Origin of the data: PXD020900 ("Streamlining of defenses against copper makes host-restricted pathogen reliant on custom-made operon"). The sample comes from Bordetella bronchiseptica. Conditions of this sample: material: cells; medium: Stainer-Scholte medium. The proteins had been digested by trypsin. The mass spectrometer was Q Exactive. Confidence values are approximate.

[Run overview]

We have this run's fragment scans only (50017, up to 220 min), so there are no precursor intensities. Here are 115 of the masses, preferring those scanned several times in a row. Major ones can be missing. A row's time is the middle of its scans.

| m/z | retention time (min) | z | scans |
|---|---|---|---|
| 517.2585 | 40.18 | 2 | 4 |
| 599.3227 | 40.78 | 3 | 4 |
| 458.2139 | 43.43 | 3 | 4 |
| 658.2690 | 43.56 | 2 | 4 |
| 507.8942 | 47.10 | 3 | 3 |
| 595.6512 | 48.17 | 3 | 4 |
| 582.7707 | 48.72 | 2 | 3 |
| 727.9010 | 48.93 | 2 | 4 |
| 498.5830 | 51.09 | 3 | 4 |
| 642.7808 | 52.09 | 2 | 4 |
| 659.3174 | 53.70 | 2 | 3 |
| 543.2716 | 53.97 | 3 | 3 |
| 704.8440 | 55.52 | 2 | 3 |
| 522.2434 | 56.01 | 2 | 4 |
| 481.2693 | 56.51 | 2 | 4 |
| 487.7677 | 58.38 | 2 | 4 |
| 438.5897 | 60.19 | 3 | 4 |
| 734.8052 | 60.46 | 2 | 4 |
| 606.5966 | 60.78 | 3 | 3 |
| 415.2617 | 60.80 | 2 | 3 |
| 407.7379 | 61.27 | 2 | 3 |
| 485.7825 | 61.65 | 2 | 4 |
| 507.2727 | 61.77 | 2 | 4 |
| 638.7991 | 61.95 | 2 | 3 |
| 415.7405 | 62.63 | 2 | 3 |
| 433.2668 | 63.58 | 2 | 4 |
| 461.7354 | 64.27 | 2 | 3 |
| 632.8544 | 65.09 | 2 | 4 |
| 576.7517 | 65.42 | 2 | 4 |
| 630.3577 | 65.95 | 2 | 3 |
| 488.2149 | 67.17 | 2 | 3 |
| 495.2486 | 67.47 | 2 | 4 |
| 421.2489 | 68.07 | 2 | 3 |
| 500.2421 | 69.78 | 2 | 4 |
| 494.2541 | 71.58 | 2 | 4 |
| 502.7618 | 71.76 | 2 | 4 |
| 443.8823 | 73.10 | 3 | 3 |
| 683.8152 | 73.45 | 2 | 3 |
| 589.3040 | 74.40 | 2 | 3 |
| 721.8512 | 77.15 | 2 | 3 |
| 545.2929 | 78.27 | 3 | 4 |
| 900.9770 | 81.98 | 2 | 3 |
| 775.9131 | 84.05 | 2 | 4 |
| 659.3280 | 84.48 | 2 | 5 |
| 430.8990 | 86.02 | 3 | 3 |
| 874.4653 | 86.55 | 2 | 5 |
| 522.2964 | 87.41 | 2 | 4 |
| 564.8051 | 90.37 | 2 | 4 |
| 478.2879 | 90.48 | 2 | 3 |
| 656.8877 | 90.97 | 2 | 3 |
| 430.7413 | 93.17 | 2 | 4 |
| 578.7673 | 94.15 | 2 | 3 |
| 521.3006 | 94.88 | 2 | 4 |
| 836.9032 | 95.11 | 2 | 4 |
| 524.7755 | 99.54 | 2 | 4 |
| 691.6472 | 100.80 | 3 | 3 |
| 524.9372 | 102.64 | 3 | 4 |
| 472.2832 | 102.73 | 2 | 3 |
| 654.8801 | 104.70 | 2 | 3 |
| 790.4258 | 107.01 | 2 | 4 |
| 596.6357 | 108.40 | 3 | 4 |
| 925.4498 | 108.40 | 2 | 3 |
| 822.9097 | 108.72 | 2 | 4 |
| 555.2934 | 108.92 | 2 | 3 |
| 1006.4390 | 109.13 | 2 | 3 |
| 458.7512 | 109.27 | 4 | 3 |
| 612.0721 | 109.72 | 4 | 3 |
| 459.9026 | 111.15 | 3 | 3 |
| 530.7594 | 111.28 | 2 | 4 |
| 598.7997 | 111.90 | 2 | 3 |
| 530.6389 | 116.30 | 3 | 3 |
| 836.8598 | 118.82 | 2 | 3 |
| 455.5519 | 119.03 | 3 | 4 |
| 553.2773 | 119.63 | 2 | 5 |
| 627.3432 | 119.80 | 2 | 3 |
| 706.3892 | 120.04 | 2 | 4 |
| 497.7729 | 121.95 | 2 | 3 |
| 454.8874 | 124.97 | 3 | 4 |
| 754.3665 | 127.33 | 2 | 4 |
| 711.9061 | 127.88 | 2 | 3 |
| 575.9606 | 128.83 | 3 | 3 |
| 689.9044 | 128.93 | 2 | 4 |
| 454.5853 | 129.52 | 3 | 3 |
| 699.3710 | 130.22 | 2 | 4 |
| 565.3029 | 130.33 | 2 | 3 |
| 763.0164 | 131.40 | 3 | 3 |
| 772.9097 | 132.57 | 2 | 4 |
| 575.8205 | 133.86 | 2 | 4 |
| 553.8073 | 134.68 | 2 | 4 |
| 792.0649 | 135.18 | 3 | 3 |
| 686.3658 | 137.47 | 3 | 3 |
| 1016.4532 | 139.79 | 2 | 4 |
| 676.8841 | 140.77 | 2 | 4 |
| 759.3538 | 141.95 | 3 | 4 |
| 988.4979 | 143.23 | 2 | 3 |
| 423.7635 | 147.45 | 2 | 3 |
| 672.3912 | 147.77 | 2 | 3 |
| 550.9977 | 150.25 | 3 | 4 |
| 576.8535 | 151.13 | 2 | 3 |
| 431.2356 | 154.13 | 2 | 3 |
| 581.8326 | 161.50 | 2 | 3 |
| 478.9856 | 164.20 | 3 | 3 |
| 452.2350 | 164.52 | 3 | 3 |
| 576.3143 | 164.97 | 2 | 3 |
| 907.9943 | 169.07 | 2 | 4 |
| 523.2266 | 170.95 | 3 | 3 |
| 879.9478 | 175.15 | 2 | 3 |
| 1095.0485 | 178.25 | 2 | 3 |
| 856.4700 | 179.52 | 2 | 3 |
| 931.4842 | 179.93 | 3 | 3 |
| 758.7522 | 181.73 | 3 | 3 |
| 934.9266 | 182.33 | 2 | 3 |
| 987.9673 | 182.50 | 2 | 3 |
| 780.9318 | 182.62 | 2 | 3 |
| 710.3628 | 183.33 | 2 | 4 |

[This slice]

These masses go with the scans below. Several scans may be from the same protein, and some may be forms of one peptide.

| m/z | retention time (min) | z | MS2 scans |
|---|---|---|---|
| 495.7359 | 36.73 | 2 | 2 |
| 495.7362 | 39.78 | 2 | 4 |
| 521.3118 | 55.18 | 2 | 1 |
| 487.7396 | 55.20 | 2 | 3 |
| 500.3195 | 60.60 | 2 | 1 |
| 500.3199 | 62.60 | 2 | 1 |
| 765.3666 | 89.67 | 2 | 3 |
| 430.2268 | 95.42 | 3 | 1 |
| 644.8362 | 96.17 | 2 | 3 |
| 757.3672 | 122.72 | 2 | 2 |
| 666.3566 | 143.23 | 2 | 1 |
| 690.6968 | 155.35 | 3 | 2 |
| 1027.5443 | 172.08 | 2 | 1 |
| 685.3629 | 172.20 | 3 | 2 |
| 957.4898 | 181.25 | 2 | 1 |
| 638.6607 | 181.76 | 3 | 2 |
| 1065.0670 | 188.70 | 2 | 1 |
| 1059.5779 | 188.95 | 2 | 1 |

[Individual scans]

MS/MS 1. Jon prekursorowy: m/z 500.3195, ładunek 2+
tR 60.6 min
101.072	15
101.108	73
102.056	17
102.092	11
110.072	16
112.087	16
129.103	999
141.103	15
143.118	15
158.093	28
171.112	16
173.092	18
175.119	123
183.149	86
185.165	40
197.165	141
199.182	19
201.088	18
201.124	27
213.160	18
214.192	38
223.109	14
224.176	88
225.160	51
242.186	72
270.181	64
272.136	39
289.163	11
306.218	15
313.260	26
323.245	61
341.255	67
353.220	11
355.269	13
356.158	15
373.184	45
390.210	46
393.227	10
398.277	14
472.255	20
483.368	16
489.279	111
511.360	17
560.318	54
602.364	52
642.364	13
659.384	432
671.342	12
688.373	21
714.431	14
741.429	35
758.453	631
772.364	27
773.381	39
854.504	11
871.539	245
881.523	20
Proposed peptides:
#1 KLVGIVTNR [99%]
Source protein: Inosine-5'-monophosphate dehydrogenase (guaB, A0ABR4REA7)
Ions assigned: {"a1": 101.108, "immonium R-NH3": 112.087, "internal GI-CO": 143.118, "y1-NH3": 158.093, "internal GI": 171.112, "y1": 175.119, "internal LV-CO": 185.165, "internal VT": 201.124, "internal LV": 213.160, "a2": 214.192, "b2-H2O": 224.176, "b2-NH3": 225.160, "b2": 242.186, "internal LVG": 270.181, "y2-NH3": 272.136, "y2": 289.163, "a3": 313.260, "b3-H2O": 323.245, "b3": 341.255, "y3-NH3": 373.184, "y3": 390.210, "b4": 398.277, "y4-NH3": 472.255, "a5": 483.368, "y4": 489.279, "b5": 511.360, "y5": 602.364, "y6-NH3": 642.364, "y6": 659.384, "y7-NH3": 741.429, "y7": 758.453, "y8-NH3": 854.504, "y8": 871.539}

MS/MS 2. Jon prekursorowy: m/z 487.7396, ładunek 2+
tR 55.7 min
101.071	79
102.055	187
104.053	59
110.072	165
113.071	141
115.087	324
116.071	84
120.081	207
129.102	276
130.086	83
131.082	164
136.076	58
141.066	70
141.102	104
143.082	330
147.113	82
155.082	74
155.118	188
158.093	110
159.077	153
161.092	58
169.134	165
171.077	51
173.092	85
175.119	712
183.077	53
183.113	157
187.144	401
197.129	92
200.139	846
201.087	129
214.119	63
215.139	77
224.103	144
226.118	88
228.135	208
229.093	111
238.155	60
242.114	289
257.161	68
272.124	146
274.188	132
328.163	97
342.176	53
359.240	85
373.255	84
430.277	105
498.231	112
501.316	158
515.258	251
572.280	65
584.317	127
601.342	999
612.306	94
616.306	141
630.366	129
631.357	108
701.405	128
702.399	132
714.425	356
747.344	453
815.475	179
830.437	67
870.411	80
Proposed peptides:
#1 NIMTPQDR [98%]
Source protein: Inosine-5'-monophosphate dehydrogenase (guaB, A0ABR4REA7)
Ions assigned: {"immonium Q": 101.071, "immonium M": 104.053, "y1-NH3": 158.093, "y1": 175.119, "a2": 200.139, "b2": 228.135, "y4-NH3": 498.231, "y4": 515.258, "y5": 616.306, "y6": 747.344}
Probable second peptide in the scan: ASTINNVVR, 2+, precursor 487.27. Ions: b2 159.077, y2 274.188, y3 373.255, y5 601.342, y6 714.425, y7 815.475

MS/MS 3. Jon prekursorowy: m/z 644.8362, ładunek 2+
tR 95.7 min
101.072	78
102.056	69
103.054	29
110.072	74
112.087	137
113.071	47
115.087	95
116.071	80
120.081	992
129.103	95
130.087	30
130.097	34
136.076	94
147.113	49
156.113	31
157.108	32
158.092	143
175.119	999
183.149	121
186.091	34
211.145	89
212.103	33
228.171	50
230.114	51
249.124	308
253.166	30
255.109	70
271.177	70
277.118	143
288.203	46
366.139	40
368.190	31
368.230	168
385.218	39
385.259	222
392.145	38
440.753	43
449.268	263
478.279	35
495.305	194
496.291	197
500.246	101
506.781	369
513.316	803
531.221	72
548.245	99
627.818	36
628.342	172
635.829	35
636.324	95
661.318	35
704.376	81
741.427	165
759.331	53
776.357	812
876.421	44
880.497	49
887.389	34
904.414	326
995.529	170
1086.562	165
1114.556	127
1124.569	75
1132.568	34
Proposed peptides:
#1 FEDRLDQPLR [99%]
Source protein: Inosine-5'-monophosphate dehydrogenase (guaB, A0ABR4REA7)
Ions assigned: {"immonium Q": 101.072, "immonium E": 102.056, "immonium R-NH3": 112.087, "immonium F": 120.081, "y1-H2O": 157.108, "y1-NH3": 158.092, "y1": 175.119, "internal PL-CO": 183.149, "internal PL": 211.145, "a2": 249.124, "y2-NH3": 271.177, "b2": 277.118, "y2": 288.203, "y3-NH3": 368.230, "internal DRL": 385.218, "y3": 385.259, "b3": 392.145, "y7-NH3²⁺": 440.753, "y7²⁺": 449.268, "y4-H2O": 495.305, "y4-NH3": 496.291, "internal DRLD": 500.246, "y8²⁺": 506.781, "y4": 513.316, "b4-NH3": 531.221, "b4": 548.245, "y5": 628.342, "precursor-H2O²⁺": 635.829, "precursor-NH3²⁺": 636.324, "y6": 741.427, "b6-NH3": 759.331, "b6": 776.357, "a7": 876.421, "y7-NH3": 880.497, "b7-NH3": 887.389, "b7": 904.414, "y8-NH3": 995.529, "a9": 1086.562, "b9": 1114.556, "y9-NH3": 1124.569}

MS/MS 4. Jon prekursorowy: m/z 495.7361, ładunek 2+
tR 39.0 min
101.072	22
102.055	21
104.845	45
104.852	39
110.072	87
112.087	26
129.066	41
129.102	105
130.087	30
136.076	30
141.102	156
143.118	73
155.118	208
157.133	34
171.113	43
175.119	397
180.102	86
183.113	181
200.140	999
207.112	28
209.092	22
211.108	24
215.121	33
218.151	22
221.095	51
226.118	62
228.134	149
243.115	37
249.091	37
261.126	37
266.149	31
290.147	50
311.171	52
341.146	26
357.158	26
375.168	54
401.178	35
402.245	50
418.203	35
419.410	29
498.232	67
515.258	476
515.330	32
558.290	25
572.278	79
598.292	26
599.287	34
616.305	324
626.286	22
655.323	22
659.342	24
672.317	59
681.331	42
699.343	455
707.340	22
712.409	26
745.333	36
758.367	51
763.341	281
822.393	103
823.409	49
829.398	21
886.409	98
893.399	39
Against scan 2, this peptide measures about 15.99 Da heavier. Recurring here: scan 2's b2, y1, y4 and y5. Shifted by that mass: that scan's y6 to 763.341.
Proposed peptides:
#1 NIM(+15.99)TPQDR [99%]
Source protein: Inosine-5'-monophosphate dehydrogenase (guaB, A0ABR4REA7)
Ions assigned: {"immonium Q": 101.072, "immonium R-NH3": 112.087, "y1": 175.119, "a2": 200.140, "b2-NH3": 211.108, "internal M(+15.99)T-CO": 221.095, "internal PQ": 226.118, "b2": 228.134, "internal M(+15.99)T": 249.091, "internal IM(+15.99)": 261.126, "y2": 290.147, "b3-CH4SO": 311.171, "internal PQD": 341.146, "b3-H2O": 357.158, "b3": 375.168, "y3-NH3": 401.178, "y3": 418.203, "y4-NH3": 498.232, "y4": 515.258, "y5-H2O": 598.292, "y5": 616.305, "y6-CH4SO": 699.343, "y6-H2O": 745.333, "y6": 763.341}

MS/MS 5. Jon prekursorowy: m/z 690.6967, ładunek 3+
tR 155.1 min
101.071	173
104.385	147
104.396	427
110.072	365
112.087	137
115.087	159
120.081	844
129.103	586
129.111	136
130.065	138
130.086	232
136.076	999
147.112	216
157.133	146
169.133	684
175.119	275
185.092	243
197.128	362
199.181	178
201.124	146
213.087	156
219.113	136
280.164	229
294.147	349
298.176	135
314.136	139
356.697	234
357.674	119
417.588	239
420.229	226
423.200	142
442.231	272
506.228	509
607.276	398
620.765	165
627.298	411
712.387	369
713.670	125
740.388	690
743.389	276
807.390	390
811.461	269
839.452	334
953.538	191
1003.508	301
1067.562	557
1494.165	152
Proposed peptides:
#1 RHEFGIVIDPVTVTPDM(+15.99)K [99%]
Source protein: Inosine-5'-monophosphate dehydrogenase (guaB, A0ABR4REA7)
Ions assigned: {"immonium H": 110.072, "immonium R-NH3": 112.087, "immonium F": 120.081, "y1-H2O": 129.103, "a1": 129.111, "y1-NH3": 130.086, "y1": 147.112, "internal PV-CO": 169.133, "internal DP-CO": 185.092, "internal PV": 197.128, "internal VT": 201.124, "internal DP": 213.087, "internal PVT-H2O": 280.164, "y2": 294.147, "internal PVT": 298.176, "internal TPD": 314.136, "b7²⁺": 420.229, "y4-CH4SO": 442.231, "y4": 506.228, "y5": 607.276, "b5": 627.298, "a6": 712.387, "b6": 740.388, "y7-CH4SO": 743.389, "y7": 807.390, "a7": 811.461, "b7": 839.452, "y9": 1003.508, "b9": 1067.562}

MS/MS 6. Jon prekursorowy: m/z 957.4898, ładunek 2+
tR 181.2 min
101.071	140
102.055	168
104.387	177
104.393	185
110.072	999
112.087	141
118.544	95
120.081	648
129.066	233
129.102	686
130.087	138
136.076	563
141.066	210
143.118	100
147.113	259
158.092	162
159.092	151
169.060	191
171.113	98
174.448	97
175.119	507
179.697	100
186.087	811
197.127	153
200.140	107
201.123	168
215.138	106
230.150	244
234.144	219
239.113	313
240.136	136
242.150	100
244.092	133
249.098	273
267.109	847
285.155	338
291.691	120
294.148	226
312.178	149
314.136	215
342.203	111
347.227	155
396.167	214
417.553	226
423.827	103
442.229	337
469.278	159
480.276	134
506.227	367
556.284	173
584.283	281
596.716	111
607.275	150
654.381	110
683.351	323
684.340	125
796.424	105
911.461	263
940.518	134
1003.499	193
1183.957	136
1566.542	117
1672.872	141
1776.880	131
Relative to scan 5, the neutral mass is about 156.10 Da lighter. Recurring here: scan 5's y1, y2, y4 and y5. Moved by the same mass: that scan's b6 to 584.283 (b5 here), b7 to 683.351 (b6 here), b9 to 911.461 (b8 here).
Proposed peptides:
#1 HEFGIVIDPVTVTPDM(+15.99)K [99%]
Source protein: Inosine-5'-monophosphate dehydrogenase (guaB, A0ABR4REA7)
Ions assigned: {"immonium E": 102.055, "immonium H": 110.072, "immonium F": 120.081, "y1-H2O": 129.102, "y1-NH3": 130.087, "y1": 147.113, "y2-CH4SO": 230.150, "a2": 239.113, "b2-H2O": 249.098, "b2": 267.109, "y2": 294.148, "internal TPD": 314.136, "b3-H2O": 396.167, "y4-CH4SO": 442.229, "y4": 506.227, "a5": 556.284, "b5": 584.283, "y5": 607.275, "b6": 683.351, "b8": 911.461}

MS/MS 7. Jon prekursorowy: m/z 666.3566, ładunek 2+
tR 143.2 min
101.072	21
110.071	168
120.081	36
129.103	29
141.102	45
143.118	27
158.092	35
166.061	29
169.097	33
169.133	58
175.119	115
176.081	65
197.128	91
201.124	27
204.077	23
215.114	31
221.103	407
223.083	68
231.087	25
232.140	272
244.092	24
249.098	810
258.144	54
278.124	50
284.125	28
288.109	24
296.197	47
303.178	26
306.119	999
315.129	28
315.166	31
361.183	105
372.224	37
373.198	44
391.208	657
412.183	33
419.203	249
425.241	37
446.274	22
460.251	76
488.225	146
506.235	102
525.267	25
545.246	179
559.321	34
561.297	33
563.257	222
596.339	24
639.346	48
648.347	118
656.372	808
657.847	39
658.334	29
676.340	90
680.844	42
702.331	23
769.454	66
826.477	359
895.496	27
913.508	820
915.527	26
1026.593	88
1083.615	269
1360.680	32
Proposed peptides:
#1 (-17.03)-QHGISGLPVVEGR [99%]
Source protein: Inosine-5'-monophosphate dehydrogenase (guaB, A0ABR4REA7)
Ions assigned: {"immonium Q": 101.072, "immonium H": 110.071, "y1-NH3": 158.092, "internal PV-CO": 169.133, "y1": 175.119, "internal PV": 197.128, "internal IS": 201.124, "y2-NH3": 215.114, "a2": 221.103, "b2-H2O": 231.087, "y2": 232.140, "b2": 249.098, "internal GIS": 258.144, "a3": 278.124, "b3-H2O": 288.109, "internal PVV": 296.197, "b3": 306.119, "internal GISG": 315.166, "y3": 361.183, "a4": 391.208, "b4": 419.203, "internal PVVE": 425.241, "y4": 460.251, "b5-H2O": 488.225, "b5": 506.235, "b6-H2O": 545.246, "y5": 559.321, "b6": 563.257, "y6-NH3": 639.346, "a7": 648.347, "y6": 656.372, "precursor-NH3²⁺": 657.847, "b7-H2O": 658.334, "b7": 676.340, "y7": 769.454, "y8": 826.477, "y9-H2O": 895.496, "y9": 913.508, "y10": 1026.593, "y11": 1083.615}

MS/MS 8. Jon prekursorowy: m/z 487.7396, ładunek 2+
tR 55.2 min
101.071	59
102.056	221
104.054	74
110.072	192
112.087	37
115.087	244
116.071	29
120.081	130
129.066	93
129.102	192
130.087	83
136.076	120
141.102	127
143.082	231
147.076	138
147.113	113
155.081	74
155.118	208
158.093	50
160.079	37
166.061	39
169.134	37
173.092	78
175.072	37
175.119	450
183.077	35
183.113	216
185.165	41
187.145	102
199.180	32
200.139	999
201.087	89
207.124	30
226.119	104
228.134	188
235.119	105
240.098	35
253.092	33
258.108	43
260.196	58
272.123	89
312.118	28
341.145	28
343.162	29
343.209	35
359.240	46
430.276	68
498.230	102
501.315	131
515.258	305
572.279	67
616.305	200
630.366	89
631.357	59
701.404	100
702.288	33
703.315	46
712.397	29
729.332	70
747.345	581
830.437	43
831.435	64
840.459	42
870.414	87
Same precursor as scan 2. The peaks in common include scan 2's b2, y1, y4, y5 and y6.
Proposed peptides:
#1 NIMTPQDR [99%]
Source protein: Inosine-5'-monophosphate dehydrogenase (guaB, A0ABR4REA7)
Ions assigned: {"immonium Q": 101.071, "immonium M": 104.054, "immonium R-NH3": 112.087, "y1-NH3": 158.093, "y1": 175.119, "a2": 200.139, "b2": 228.134, "internal PQD": 341.145, "y4-NH3": 498.230, "y4": 515.258, "y5": 616.305, "y6-H2O": 729.332, "y6": 747.345}

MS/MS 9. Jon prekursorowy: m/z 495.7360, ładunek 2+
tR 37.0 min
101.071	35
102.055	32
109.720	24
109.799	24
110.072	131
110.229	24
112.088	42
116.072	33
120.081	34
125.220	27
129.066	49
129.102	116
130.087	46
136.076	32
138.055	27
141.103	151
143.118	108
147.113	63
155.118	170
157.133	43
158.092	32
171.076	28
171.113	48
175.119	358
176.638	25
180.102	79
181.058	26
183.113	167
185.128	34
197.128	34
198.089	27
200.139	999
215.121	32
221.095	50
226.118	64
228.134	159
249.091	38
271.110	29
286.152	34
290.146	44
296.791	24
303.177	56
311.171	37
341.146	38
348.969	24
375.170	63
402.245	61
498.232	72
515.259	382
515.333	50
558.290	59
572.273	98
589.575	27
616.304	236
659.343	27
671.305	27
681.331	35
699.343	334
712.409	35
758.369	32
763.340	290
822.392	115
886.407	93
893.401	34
Same precursor as scan 4, but 2 min earlier. Shared peaks include that scan's b2, b3, y1, y2, y4, y5 and y6.
Proposed peptides:
#1 NIM(+15.99)TPQDR [99%]
Source protein: Inosine-5'-monophosphate dehydrogenase (guaB, A0ABR4REA7)
Ions assigned: {"immonium Q": 101.071, "immonium R-NH3": 112.088, "y1-NH3": 158.092, "y1": 175.119, "a2": 200.139, "internal M(+15.99)T-CO": 221.095, "internal PQ": 226.118, "b2": 228.134, "internal M(+15.99)T": 249.091, "y2": 290.146, "b3-CH4SO": 311.171, "internal PQD": 341.146, "b3": 375.170, "y4-NH3": 498.232, "y4": 515.259, "y5": 616.304, "y6-CH4SO": 699.343, "y6": 763.340}

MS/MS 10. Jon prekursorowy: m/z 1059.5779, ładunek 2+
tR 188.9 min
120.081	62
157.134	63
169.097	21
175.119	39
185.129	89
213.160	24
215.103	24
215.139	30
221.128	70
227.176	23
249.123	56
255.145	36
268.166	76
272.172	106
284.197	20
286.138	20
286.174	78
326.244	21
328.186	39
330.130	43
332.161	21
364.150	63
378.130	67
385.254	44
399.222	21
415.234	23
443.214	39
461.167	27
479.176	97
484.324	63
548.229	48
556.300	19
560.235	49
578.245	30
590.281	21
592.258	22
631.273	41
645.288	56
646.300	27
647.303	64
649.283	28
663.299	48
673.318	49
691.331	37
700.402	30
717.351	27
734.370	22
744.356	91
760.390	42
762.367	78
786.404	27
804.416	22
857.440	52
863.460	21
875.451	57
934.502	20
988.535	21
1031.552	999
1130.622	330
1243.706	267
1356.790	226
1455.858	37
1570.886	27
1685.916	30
Proposed peptides:
#1 ALTFDDVLLVPAYSEVLPR [99%]
Source protein: Inosine-5'-monophosphate dehydrogenase (guaB, A0ABR4REA7)
Ions assigned: {"immonium F": 120.081, "a2": 157.134, "internal PA": 169.097, "y1": 175.119, "b2": 185.129, "internal VL": 213.160, "internal DV": 215.103, "internal LT": 215.139, "internal TF-CO": 221.128, "internal LL": 227.176, "internal TF": 249.123, "y2-NH3": 255.145, "b3-H2O": 268.166, "y2": 272.172, "b3": 286.174, "internal VLL": 326.244, "internal DVL": 328.186, "internal DDV": 330.130, "internal PAY": 332.161, "internal TFD": 364.150, "internal FDD": 378.130, "y3": 385.254, "b4-H2O": 415.234, "internal DDVL": 443.214, "internal TFDD": 479.176, "y4": 484.324, "b6-H2O": 645.288, "internal PAYSEV": 647.303, "b6": 663.299, "y6": 700.402, "a7": 734.370, "b7-H2O": 744.356, "b7": 762.367, "b8-H2O": 857.440, "y7": 863.460, "b8": 875.451, "y8": 934.502, "b9": 988.535, "y9": 1031.552, "y10": 1130.622, "y11": 1243.706, "y12": 1356.790, "y13": 1455.858, "y14": 1570.886, "y15": 1685.916}

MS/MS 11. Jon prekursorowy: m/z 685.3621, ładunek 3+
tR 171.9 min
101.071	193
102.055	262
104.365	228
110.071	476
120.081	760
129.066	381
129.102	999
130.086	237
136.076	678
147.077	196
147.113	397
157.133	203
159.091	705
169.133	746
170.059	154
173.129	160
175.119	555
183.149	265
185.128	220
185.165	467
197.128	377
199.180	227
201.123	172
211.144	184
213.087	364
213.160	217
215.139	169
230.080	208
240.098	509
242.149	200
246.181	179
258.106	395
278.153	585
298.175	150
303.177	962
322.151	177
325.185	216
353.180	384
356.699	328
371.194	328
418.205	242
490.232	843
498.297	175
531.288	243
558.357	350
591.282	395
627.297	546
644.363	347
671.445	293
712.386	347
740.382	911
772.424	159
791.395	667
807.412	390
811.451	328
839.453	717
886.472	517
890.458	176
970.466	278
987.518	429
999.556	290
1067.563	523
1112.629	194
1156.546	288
Compared with scan 5, the neutral mass is about 16.00 Da lighter. Recurring here: scan 5's b5, b6, b7, b9 and y1. Shifted by that mass: scan 5's y4 to 490.232, y5 to 591.282, y7 to 791.395, y9 to 987.518.
Proposed peptides:
#1 RHEFGIVIDPVTVTPDMK [99%]
Source protein: Inosine-5'-monophosphate dehydrogenase (guaB, A0ABR4REA7)
Ions assigned: {"immonium E": 102.055, "immonium H": 110.071, "immonium F": 120.081, "y1-H2O": 129.102, "y1-NH3": 130.086, "y1": 147.113, "y2": 278.153, "internal PVT": 298.175, "y4": 490.232, "y5": 591.282, "b5": 627.297, "a6": 712.386, "b6": 740.382, "y7": 791.395, "a7": 811.451, "b7": 839.453, "y8": 890.458, "y9": 987.518, "b9": 1067.563}
Probable second peptide in the scan: EQLLNQLIDQR, 2+, precursor 685.38. Ions: y1 175.119, b2 258.106, y2 303.177, b3 371.194, y3 418.205, y4 531.288, y7 886.472, y8 999.556

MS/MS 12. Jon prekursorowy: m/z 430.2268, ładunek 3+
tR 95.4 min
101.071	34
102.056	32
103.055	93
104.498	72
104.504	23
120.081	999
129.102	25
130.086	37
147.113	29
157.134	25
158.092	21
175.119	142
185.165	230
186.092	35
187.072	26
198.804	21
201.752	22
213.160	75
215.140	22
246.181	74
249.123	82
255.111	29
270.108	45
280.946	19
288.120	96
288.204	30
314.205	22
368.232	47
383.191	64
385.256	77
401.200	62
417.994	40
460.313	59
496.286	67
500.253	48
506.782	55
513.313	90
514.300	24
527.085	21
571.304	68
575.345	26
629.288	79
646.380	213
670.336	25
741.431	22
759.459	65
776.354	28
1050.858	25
The same neutral mass as scan 3, at another charge and at about the same time. The peaks in common include scan 3's b6, y1, y2, y3, y4, y6 and y8²⁺.
Proposed peptides:
#1 FEDRLDQPLR [99%]
Source protein: Inosine-5'-monophosphate dehydrogenase (guaB, A0ABR4REA7)
Ions assigned: {"immonium Q": 101.071, "immonium E": 102.056, "immonium F": 120.081, "y1-NH3": 158.092, "y1": 175.119, "a2": 249.123, "y2": 288.204, "y3-NH3": 368.232, "y3": 385.256, "y4-NH3": 496.286, "y8²⁺": 506.782, "y4": 513.313, "y9²⁺": 571.304, "y6": 741.431, "b6": 776.354}
Probable second peptide in the scan: VLADTLVK, 2+, precursor 429.77. Ions: y1 147.113, b2 213.160, y2 246.181, y4 460.313, y5 575.345, y6 646.380, y7 759.459

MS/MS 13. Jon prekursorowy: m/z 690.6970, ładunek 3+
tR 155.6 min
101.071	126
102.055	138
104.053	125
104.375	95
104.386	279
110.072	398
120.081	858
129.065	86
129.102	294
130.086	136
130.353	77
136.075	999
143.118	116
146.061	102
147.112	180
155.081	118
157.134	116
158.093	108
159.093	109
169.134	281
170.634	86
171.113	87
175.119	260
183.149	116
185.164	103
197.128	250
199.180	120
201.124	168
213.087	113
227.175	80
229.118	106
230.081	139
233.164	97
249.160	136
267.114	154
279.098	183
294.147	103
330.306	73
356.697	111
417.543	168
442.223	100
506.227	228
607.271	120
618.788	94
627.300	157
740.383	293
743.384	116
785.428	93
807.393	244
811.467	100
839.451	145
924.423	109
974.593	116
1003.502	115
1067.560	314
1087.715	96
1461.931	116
Same precursor as scan 5. The peaks in common include scan 5's b7, b9, y1, y2, y4, y5, y7 and y9.
Proposed peptides:
#1 RHEFGIVIDPVTVTPDM(+15.99)K [99%]
Source protein: Inosine-5'-monophosphate dehydrogenase (guaB, A0ABR4REA7)
Ions assigned: {"immonium E": 102.055, "immonium M": 104.053, "immonium H": 110.072, "immonium F": 120.081, "y1-H2O": 129.102, "y1-NH3": 130.086, "y1": 147.112, "y2": 294.147, "y4": 506.227, "y5": 607.271, "b5": 627.300, "b6": 740.383, "y7": 807.393, "b7": 839.451, "y9": 1003.502, "b9": 1067.560}

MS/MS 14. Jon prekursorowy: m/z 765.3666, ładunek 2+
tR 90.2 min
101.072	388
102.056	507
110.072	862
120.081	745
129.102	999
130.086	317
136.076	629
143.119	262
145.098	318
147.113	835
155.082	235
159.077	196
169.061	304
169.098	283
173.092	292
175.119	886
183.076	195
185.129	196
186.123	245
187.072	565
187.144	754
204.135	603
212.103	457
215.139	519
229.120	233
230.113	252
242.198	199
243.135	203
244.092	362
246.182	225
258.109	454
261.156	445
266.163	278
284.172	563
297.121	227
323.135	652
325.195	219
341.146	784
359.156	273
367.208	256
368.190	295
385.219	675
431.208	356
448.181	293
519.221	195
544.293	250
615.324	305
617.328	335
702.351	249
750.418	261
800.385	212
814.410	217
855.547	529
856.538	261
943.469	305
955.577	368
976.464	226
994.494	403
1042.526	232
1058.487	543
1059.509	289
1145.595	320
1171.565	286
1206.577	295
Proposed peptides:
#1 EGATLDEAQALM(+15.99)HK [99%]
Source protein: Inosine-5'-monophosphate dehydrogenase (guaB, A0ABR4REA7)
Ions assigned: {"immonium Q": 101.072, "a1": 102.056, "immonium H": 110.072, "y1-H2O": 129.102, "y1-NH3": 130.086, "y1": 147.113, "a2": 159.077, "b2-H2O": 169.061, "b2": 187.072, "a3": 230.113, "b3": 258.109, "y2-H2O": 266.163, "y2": 284.172, "b4-H2O": 341.146, "b4": 359.156, "y3-CH4SO": 367.208, "y3": 431.208, "y4": 544.293, "y5": 615.324, "y8": 943.469, "y9-CH4SO": 994.494, "y9": 1058.487, "y10": 1171.565}

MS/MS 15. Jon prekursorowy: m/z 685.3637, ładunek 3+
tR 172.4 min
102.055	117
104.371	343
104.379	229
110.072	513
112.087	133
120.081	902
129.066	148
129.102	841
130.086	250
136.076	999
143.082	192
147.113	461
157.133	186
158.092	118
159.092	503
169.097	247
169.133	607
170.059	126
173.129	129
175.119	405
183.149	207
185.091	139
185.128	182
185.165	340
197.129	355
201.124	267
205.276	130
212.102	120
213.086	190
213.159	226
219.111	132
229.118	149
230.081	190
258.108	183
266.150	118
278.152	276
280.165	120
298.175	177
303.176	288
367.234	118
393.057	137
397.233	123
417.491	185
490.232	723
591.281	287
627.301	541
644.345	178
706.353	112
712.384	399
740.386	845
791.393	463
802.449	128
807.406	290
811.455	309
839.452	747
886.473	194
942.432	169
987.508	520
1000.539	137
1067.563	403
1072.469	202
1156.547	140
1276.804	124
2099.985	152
The same precursor as scan 11. Recurring here: scan 11's b7, b9, y1, y2, y4, y5, y7 and y9.
Proposed peptides:
#1 RHEFGIVIDPVTVTPDMK [99%]
Source protein: Inosine-5'-monophosphate dehydrogenase (guaB, A0ABR4REA7)
Ions assigned: {"immonium E": 102.055, "immonium H": 110.072, "immonium R-NH3": 112.087, "immonium F": 120.081, "y1-H2O": 129.102, "y1-NH3": 130.086, "y1": 147.113, "y2": 278.152, "internal PVT-H2O": 280.165, "internal PVT": 298.175, "y4": 490.232, "y5": 591.281, "b5": 627.301, "a6": 712.384, "b6": 740.386, "y7": 791.393, "a7": 811.455, "b7": 839.452, "y9": 987.508, "b9": 1067.563}

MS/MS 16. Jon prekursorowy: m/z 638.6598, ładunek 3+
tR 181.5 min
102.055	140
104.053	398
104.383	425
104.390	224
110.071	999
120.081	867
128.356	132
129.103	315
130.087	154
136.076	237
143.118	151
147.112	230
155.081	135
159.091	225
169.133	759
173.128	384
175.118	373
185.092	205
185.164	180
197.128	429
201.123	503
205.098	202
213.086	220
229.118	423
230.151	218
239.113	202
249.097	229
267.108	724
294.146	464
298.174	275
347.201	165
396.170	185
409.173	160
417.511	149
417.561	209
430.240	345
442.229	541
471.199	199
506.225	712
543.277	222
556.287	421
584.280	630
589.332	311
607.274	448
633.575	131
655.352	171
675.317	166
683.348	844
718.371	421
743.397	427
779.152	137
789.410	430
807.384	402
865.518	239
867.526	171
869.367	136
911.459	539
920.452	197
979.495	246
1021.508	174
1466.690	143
Same neutral mass as scan 6, in a different charge state and at about the same time. Recurring here: scan 6's b2, b5, b6, b8, y1, y2, y4 and y5.
Proposed peptides:
#1 HEFGIVIDPVTVTPDM(+15.99)K [99%]
Source protein: Inosine-5'-monophosphate dehydrogenase (guaB, A0ABR4REA7)
Ions assigned: {"immonium E": 102.055, "immonium M": 104.053, "immonium H": 110.071, "immonium F": 120.081, "y1-H2O": 129.103, "y1-NH3": 130.087, "y1": 147.112, "internal PV-CO": 169.133, "internal VT-CO": 173.128, "internal DP-CO": 185.092, "internal PV": 197.128, "internal VT": 201.123, "internal FG": 205.098, "internal DP": 213.086, "internal ID": 229.118, "y2-CH4SO": 230.151, "a2": 239.113, "b2-H2O": 249.097, "b2": 267.108, "y2": 294.146, "internal PVT": 298.174, "b3-H2O": 396.170, "y3": 409.173, "y4-CH4SO": 442.229, "b4": 471.199, "y4": 506.225, "y5-CH4SO": 543.277, "a5": 556.287, "b5": 584.280, "y5": 607.274, "a6": 655.352, "b6": 683.348, "y7": 807.384, "b8": 911.459}

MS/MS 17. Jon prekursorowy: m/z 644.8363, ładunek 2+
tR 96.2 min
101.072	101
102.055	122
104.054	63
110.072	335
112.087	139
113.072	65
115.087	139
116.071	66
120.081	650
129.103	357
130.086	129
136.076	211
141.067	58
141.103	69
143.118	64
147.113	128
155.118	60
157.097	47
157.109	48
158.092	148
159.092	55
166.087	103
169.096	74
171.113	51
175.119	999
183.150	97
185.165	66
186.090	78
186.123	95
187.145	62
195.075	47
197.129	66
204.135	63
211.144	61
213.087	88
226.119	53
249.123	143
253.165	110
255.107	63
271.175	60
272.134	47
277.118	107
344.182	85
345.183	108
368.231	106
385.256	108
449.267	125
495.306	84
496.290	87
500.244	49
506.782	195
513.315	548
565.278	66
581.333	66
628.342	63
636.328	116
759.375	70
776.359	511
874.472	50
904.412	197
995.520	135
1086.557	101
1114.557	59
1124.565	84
Same precursor as scan 3. Recurring here: that scan's b7, b9, y1, y3, y4, y5, y7²⁺ and y8²⁺.
Proposed peptides:
#1 FEDRLDQPLR [99%]
Source protein: Inosine-5'-monophosphate dehydrogenase (guaB, A0ABR4REA7)
Ions assigned: {"immonium Q": 101.072, "immonium E": 102.055, "immonium R-NH3": 112.087, "immonium F": 120.081, "y1-H2O": 157.109, "y1-NH3": 158.092, "y1": 175.119, "internal PL-CO": 183.150, "internal PL": 211.144, "internal QP": 226.119, "a2": 249.123, "y2-NH3": 271.175, "internal DR": 272.134, "b2": 277.118, "y3-NH3": 368.231, "y3": 385.256, "y7²⁺": 449.267, "y4-H2O": 495.306, "y4-NH3": 496.290, "internal DRLD": 500.244, "y8²⁺": 506.782, "y4": 513.315, "y5": 628.342, "precursor-NH3²⁺": 636.328, "b6": 776.359, "b7": 904.412, "y8-NH3": 995.520, "a9": 1086.557, "b9": 1114.557, "y9-NH3": 1124.565}

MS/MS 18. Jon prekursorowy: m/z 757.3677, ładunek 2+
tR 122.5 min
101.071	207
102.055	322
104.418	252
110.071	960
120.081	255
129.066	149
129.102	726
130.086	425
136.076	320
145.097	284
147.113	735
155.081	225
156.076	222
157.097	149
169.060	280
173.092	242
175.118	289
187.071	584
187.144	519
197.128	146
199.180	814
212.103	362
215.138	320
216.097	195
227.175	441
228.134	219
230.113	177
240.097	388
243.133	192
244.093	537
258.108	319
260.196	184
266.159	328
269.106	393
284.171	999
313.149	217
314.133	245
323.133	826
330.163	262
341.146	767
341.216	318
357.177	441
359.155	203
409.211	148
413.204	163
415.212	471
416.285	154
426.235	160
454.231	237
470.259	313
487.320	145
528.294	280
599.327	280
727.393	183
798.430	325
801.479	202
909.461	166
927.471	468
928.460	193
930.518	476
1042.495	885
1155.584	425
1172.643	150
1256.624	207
Relative to scan 14, this peptide measures about 16.00 Da lighter. Shared peaks include that scan's b2, b3, b4, y1 and y2. Shifted by that mass: scan 14's y3 to 415.212, y4 to 528.294, y5 to 599.327, y8 to 927.471, y9 to 1042.495.
Proposed peptides:
#1 EGATLDEAQALMHK [99%]
Source protein: Inosine-5'-monophosphate dehydrogenase (guaB, A0ABR4REA7)
Ions assigned: {"immonium Q": 101.071, "a1": 102.055, "immonium H": 110.071, "internal GA": 129.066, "y1-H2O": 129.102, "y1-NH3": 130.086, "internal AT-CO": 145.097, "y1": 147.113, "internal AT-H2O": 155.081, "b2-H2O": 169.060, "internal AT": 173.092, "b2": 187.071, "internal TL-CO": 187.144, "internal TL-H2O": 197.128, "internal TL": 215.138, "a3": 230.113, "b3-H2O": 240.097, "b3": 258.108, "y2-H2O": 266.159, "internal MH": 269.106, "y2": 284.171, "internal TLD": 330.163, "b4-H2O": 341.146, "b4": 359.155, "y3": 415.212, "b5-H2O": 454.231, "y4": 528.294, "y5": 599.327, "y6": 727.393, "y7": 798.430, "y8-H2O": 909.461, "y8": 927.471, "y9": 1042.495, "y10": 1155.584, "y11": 1256.624}
Probable second peptide in the scan: LLNEIEADKAGVIK, 2+, precursor 756.94. Ions: b2 227.175, y2 260.196, b3 341.216, y4 416.285, b4 470.259, y5 487.320, y8 801.479, y9 930.518, y11 1172.643

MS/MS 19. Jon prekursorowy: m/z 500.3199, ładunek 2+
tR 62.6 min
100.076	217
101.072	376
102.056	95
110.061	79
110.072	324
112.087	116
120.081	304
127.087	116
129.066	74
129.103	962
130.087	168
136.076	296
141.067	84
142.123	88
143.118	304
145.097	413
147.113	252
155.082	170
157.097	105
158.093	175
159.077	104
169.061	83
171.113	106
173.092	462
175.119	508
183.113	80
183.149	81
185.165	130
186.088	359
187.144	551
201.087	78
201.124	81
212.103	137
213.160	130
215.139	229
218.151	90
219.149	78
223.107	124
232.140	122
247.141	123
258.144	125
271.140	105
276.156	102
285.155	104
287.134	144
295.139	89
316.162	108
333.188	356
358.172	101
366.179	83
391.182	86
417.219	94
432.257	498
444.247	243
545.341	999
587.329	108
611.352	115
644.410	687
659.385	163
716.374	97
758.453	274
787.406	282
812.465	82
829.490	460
The same precursor as scan 1, but 2 min later. The peaks in common include scan 1's y1, y6 and y7.
Proposed peptides:
#1 KLVGIVTNR [90%]
Source protein: Inosine-5'-monophosphate dehydrogenase (guaB, A0ABR4REA7)
Ions assigned: {"immonium R-NH3": 112.087, "y1-NH3": 158.093, "y1": 175.119, "y6": 659.385, "y7": 758.453}
Probable second peptide in the scan: ATGQVLVTGR, 2+, precursor 501.29. Ions: b2 173.092, y2 232.140, y3 333.188, b4 358.172, y4 432.257, y5 545.341, y6 644.410, y8 829.490

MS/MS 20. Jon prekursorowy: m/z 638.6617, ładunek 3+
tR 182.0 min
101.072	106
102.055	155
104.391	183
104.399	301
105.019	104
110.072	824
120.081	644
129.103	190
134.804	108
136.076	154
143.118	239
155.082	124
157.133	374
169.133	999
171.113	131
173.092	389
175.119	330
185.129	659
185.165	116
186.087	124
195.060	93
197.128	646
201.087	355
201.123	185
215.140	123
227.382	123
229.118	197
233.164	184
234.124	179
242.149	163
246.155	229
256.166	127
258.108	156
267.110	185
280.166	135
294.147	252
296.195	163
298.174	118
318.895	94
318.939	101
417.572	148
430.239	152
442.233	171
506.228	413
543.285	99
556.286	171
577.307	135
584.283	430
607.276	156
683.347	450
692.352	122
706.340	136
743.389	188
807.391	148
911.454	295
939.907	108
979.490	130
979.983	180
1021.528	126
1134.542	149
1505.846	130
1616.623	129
The same neutral mass as scan 6, at another charge. Shared peaks include scan 6's b2, b5, b6, b8, y2, y4 and y5.
Proposed peptides:
#1 HEFGIVIDPVTVTPDM(+15.99)K [99%]
Source protein: Inosine-5'-monophosphate dehydrogenase (guaB, A0ABR4REA7)
Ions assigned: {"immonium E": 102.055, "immonium H": 110.072, "immonium F": 120.081, "y1-H2O": 129.103, "b2": 267.110, "internal PVT-H2O": 280.166, "y2": 294.147, "internal PVT": 298.174, "y4": 506.228, "a5": 556.286, "b5": 584.283, "y5": 607.276, "b6": 683.347, "y6": 706.340, "y7-CH4SO": 743.389, "y7": 807.391, "b8": 911.454}

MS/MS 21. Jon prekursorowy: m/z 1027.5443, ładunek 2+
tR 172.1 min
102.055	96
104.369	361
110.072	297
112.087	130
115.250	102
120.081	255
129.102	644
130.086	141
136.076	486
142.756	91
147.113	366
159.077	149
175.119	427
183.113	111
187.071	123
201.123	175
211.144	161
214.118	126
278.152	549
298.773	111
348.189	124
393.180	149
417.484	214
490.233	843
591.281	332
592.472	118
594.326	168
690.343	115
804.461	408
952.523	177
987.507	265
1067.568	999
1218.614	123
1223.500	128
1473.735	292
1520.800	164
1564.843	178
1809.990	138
The same neutral mass as scan 15, in a different charge state and at about the same time. The peaks in common include scan 15's b9, y1, y2, y4, y5 and y9.
Proposed peptides:
#1 RHEFGIVIDPVTVTPDMK [90%]
Source protein: Inosine-5'-monophosphate dehydrogenase (guaB, A0ABR4REA7)
Ions assigned: {"immonium E": 102.055, "immonium H": 110.072, "immonium R-NH3": 112.087, "immonium F": 120.081, "y1-H2O": 129.102, "y1-NH3": 130.086, "y1": 147.113, "internal VT-H2O": 183.113, "internal VT": 201.123, "y2": 278.152, "y3": 393.180, "y4": 490.233, "y5": 591.281, "y6": 690.343, "b8": 952.523, "y9": 987.507, "b9": 1067.568, "b14": 1564.843}

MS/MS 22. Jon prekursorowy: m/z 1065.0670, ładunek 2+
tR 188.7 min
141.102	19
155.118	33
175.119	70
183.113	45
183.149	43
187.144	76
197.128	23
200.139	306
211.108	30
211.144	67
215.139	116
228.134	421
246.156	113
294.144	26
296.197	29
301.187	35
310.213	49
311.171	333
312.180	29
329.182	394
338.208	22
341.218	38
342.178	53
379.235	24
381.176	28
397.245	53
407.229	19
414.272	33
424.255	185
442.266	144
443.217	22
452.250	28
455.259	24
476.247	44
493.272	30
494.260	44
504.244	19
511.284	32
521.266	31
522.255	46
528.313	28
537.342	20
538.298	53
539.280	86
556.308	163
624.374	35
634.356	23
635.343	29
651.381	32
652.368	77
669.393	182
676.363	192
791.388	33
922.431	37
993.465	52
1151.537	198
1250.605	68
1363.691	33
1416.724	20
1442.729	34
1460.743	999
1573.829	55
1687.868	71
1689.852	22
Proposed peptides:
#1 NITLNIPLVSAAMDTVTEAR [99%]
Source protein: Inosine-5'-monophosphate dehydrogenase (guaB, A0ABR4REA7)
Ions assigned: {"y1": 175.119, "internal IP-CO": 183.149, "internal IT-CO": 187.144, "internal IT-H2O": 197.128, "a2": 200.139, "b2-NH3": 211.108, "internal IP": 211.144, "internal IT": 215.139, "b2": 228.134, "y2": 246.156, "a3": 301.187, "internal PLV": 310.213, "b3-H2O": 311.171, "b3": 329.182, "internal LNI": 341.218, "internal PLVS": 397.245, "a4": 414.272, "b4-H2O": 424.255, "b4": 442.266, "y4": 476.247, "a5": 528.313, "b5-H2O": 538.298, "b5-NH3": 539.280, "b5": 556.308, "b6-H2O": 651.381, "b6-NH3": 652.368, "b6": 669.393, "y6": 676.363, "y7": 791.388, "y8": 922.431, "y9": 993.465, "y11": 1151.537, "y12": 1250.605, "y13": 1363.691, "y14-H2O": 1442.729, "y14": 1460.743, "y15": 1573.829, "y16": 1687.868}

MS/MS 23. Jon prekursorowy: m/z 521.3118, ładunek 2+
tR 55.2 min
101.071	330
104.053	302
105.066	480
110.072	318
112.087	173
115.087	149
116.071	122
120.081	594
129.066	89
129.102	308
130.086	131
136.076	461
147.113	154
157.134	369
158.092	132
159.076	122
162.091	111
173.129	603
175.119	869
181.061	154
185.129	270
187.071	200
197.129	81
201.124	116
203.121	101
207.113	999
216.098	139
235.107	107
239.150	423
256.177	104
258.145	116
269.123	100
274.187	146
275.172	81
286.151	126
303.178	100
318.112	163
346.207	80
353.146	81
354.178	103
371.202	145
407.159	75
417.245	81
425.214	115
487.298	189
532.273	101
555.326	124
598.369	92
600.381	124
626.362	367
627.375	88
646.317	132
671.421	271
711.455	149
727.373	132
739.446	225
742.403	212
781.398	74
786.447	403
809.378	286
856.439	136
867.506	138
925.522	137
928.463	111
Proposed peptides:
#1 VRDAIALQR [99%]
Source protein: Inosine-5'-monophosphate dehydrogenase (guaB, A0ABR4REA7)
Ions assigned: {"immonium Q": 101.071, "immonium R-NH3": 112.087, "y1-NH3": 158.092, "y1": 175.119, "b2-NH3": 239.150, "b2": 256.177, "y2-NH3": 286.151, "y2": 303.178, "b3-NH3": 354.178, "b3": 371.202, "b4-NH3": 425.214, "y4": 487.298, "b5": 555.326, "a6": 598.369, "y5": 600.381, "b6": 626.362, "y6": 671.421, "a7": 711.455, "b7": 739.446, "y7": 786.447, "b8": 867.506, "y8-NH3": 925.522}
Probable second peptide in the scan: SFYNDAAQK, 2+, precursor 522.24. Ions: y1 147.113, b2 235.107, y2 275.172, y3 346.207, y4 417.245, y5 532.273, y6 646.317, y7 809.378

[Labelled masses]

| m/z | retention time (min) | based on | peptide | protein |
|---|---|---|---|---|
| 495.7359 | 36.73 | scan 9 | NIM(+15.99)TPQDR | guaB |
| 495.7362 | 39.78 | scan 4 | NIM(+15.99)TPQDR | guaB |
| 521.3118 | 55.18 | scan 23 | VRDAIALQR | guaB |
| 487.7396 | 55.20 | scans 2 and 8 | NIMTPQDR | guaB |
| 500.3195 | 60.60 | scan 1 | KLVGIVTNR | guaB |
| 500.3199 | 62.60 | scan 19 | KLVGIVTNR | guaB |
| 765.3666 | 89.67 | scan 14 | EGATLDEAQALM(+15.99)HK | guaB |
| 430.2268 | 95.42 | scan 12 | FEDRLDQPLR | guaB |
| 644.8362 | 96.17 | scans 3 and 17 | FEDRLDQPLR | guaB |
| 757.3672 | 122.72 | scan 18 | EGATLDEAQALMHK | guaB |
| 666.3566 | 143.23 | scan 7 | (-17.03)-QHGISGLPVVEGR | guaB |
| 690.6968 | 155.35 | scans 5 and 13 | RHEFGIVIDPVTVTPDM(+15.99)K | guaB |
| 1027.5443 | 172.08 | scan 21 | RHEFGIVIDPVTVTPDMK | guaB |
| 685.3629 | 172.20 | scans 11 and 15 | RHEFGIVIDPVTVTPDMK | guaB |
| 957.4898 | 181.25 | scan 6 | HEFGIVIDPVTVTPDM(+15.99)K | guaB |
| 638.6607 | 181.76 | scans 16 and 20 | HEFGIVIDPVTVTPDM(+15.99)K | guaB |
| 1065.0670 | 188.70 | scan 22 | NITLNIPLVSAAMDTVTEAR | guaB |
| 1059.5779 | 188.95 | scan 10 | ALTFDDVLLVPAYSEVLPR | guaB |

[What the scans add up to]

- Scans 1, 2, 3, 4, 5, 6, 7, 8, 9, 10, 11, 12, 13, 14, 15, 16, 17, 18, 19, 20, 21, 22 and 23: 10 peptides of Inosine-5'-monophosphate dehydrogenase (guaB, A0ABR4REA7). These scans cover residues 7-25, 36-55, 87-135, 139-156 and 162-175 of its 486 residues.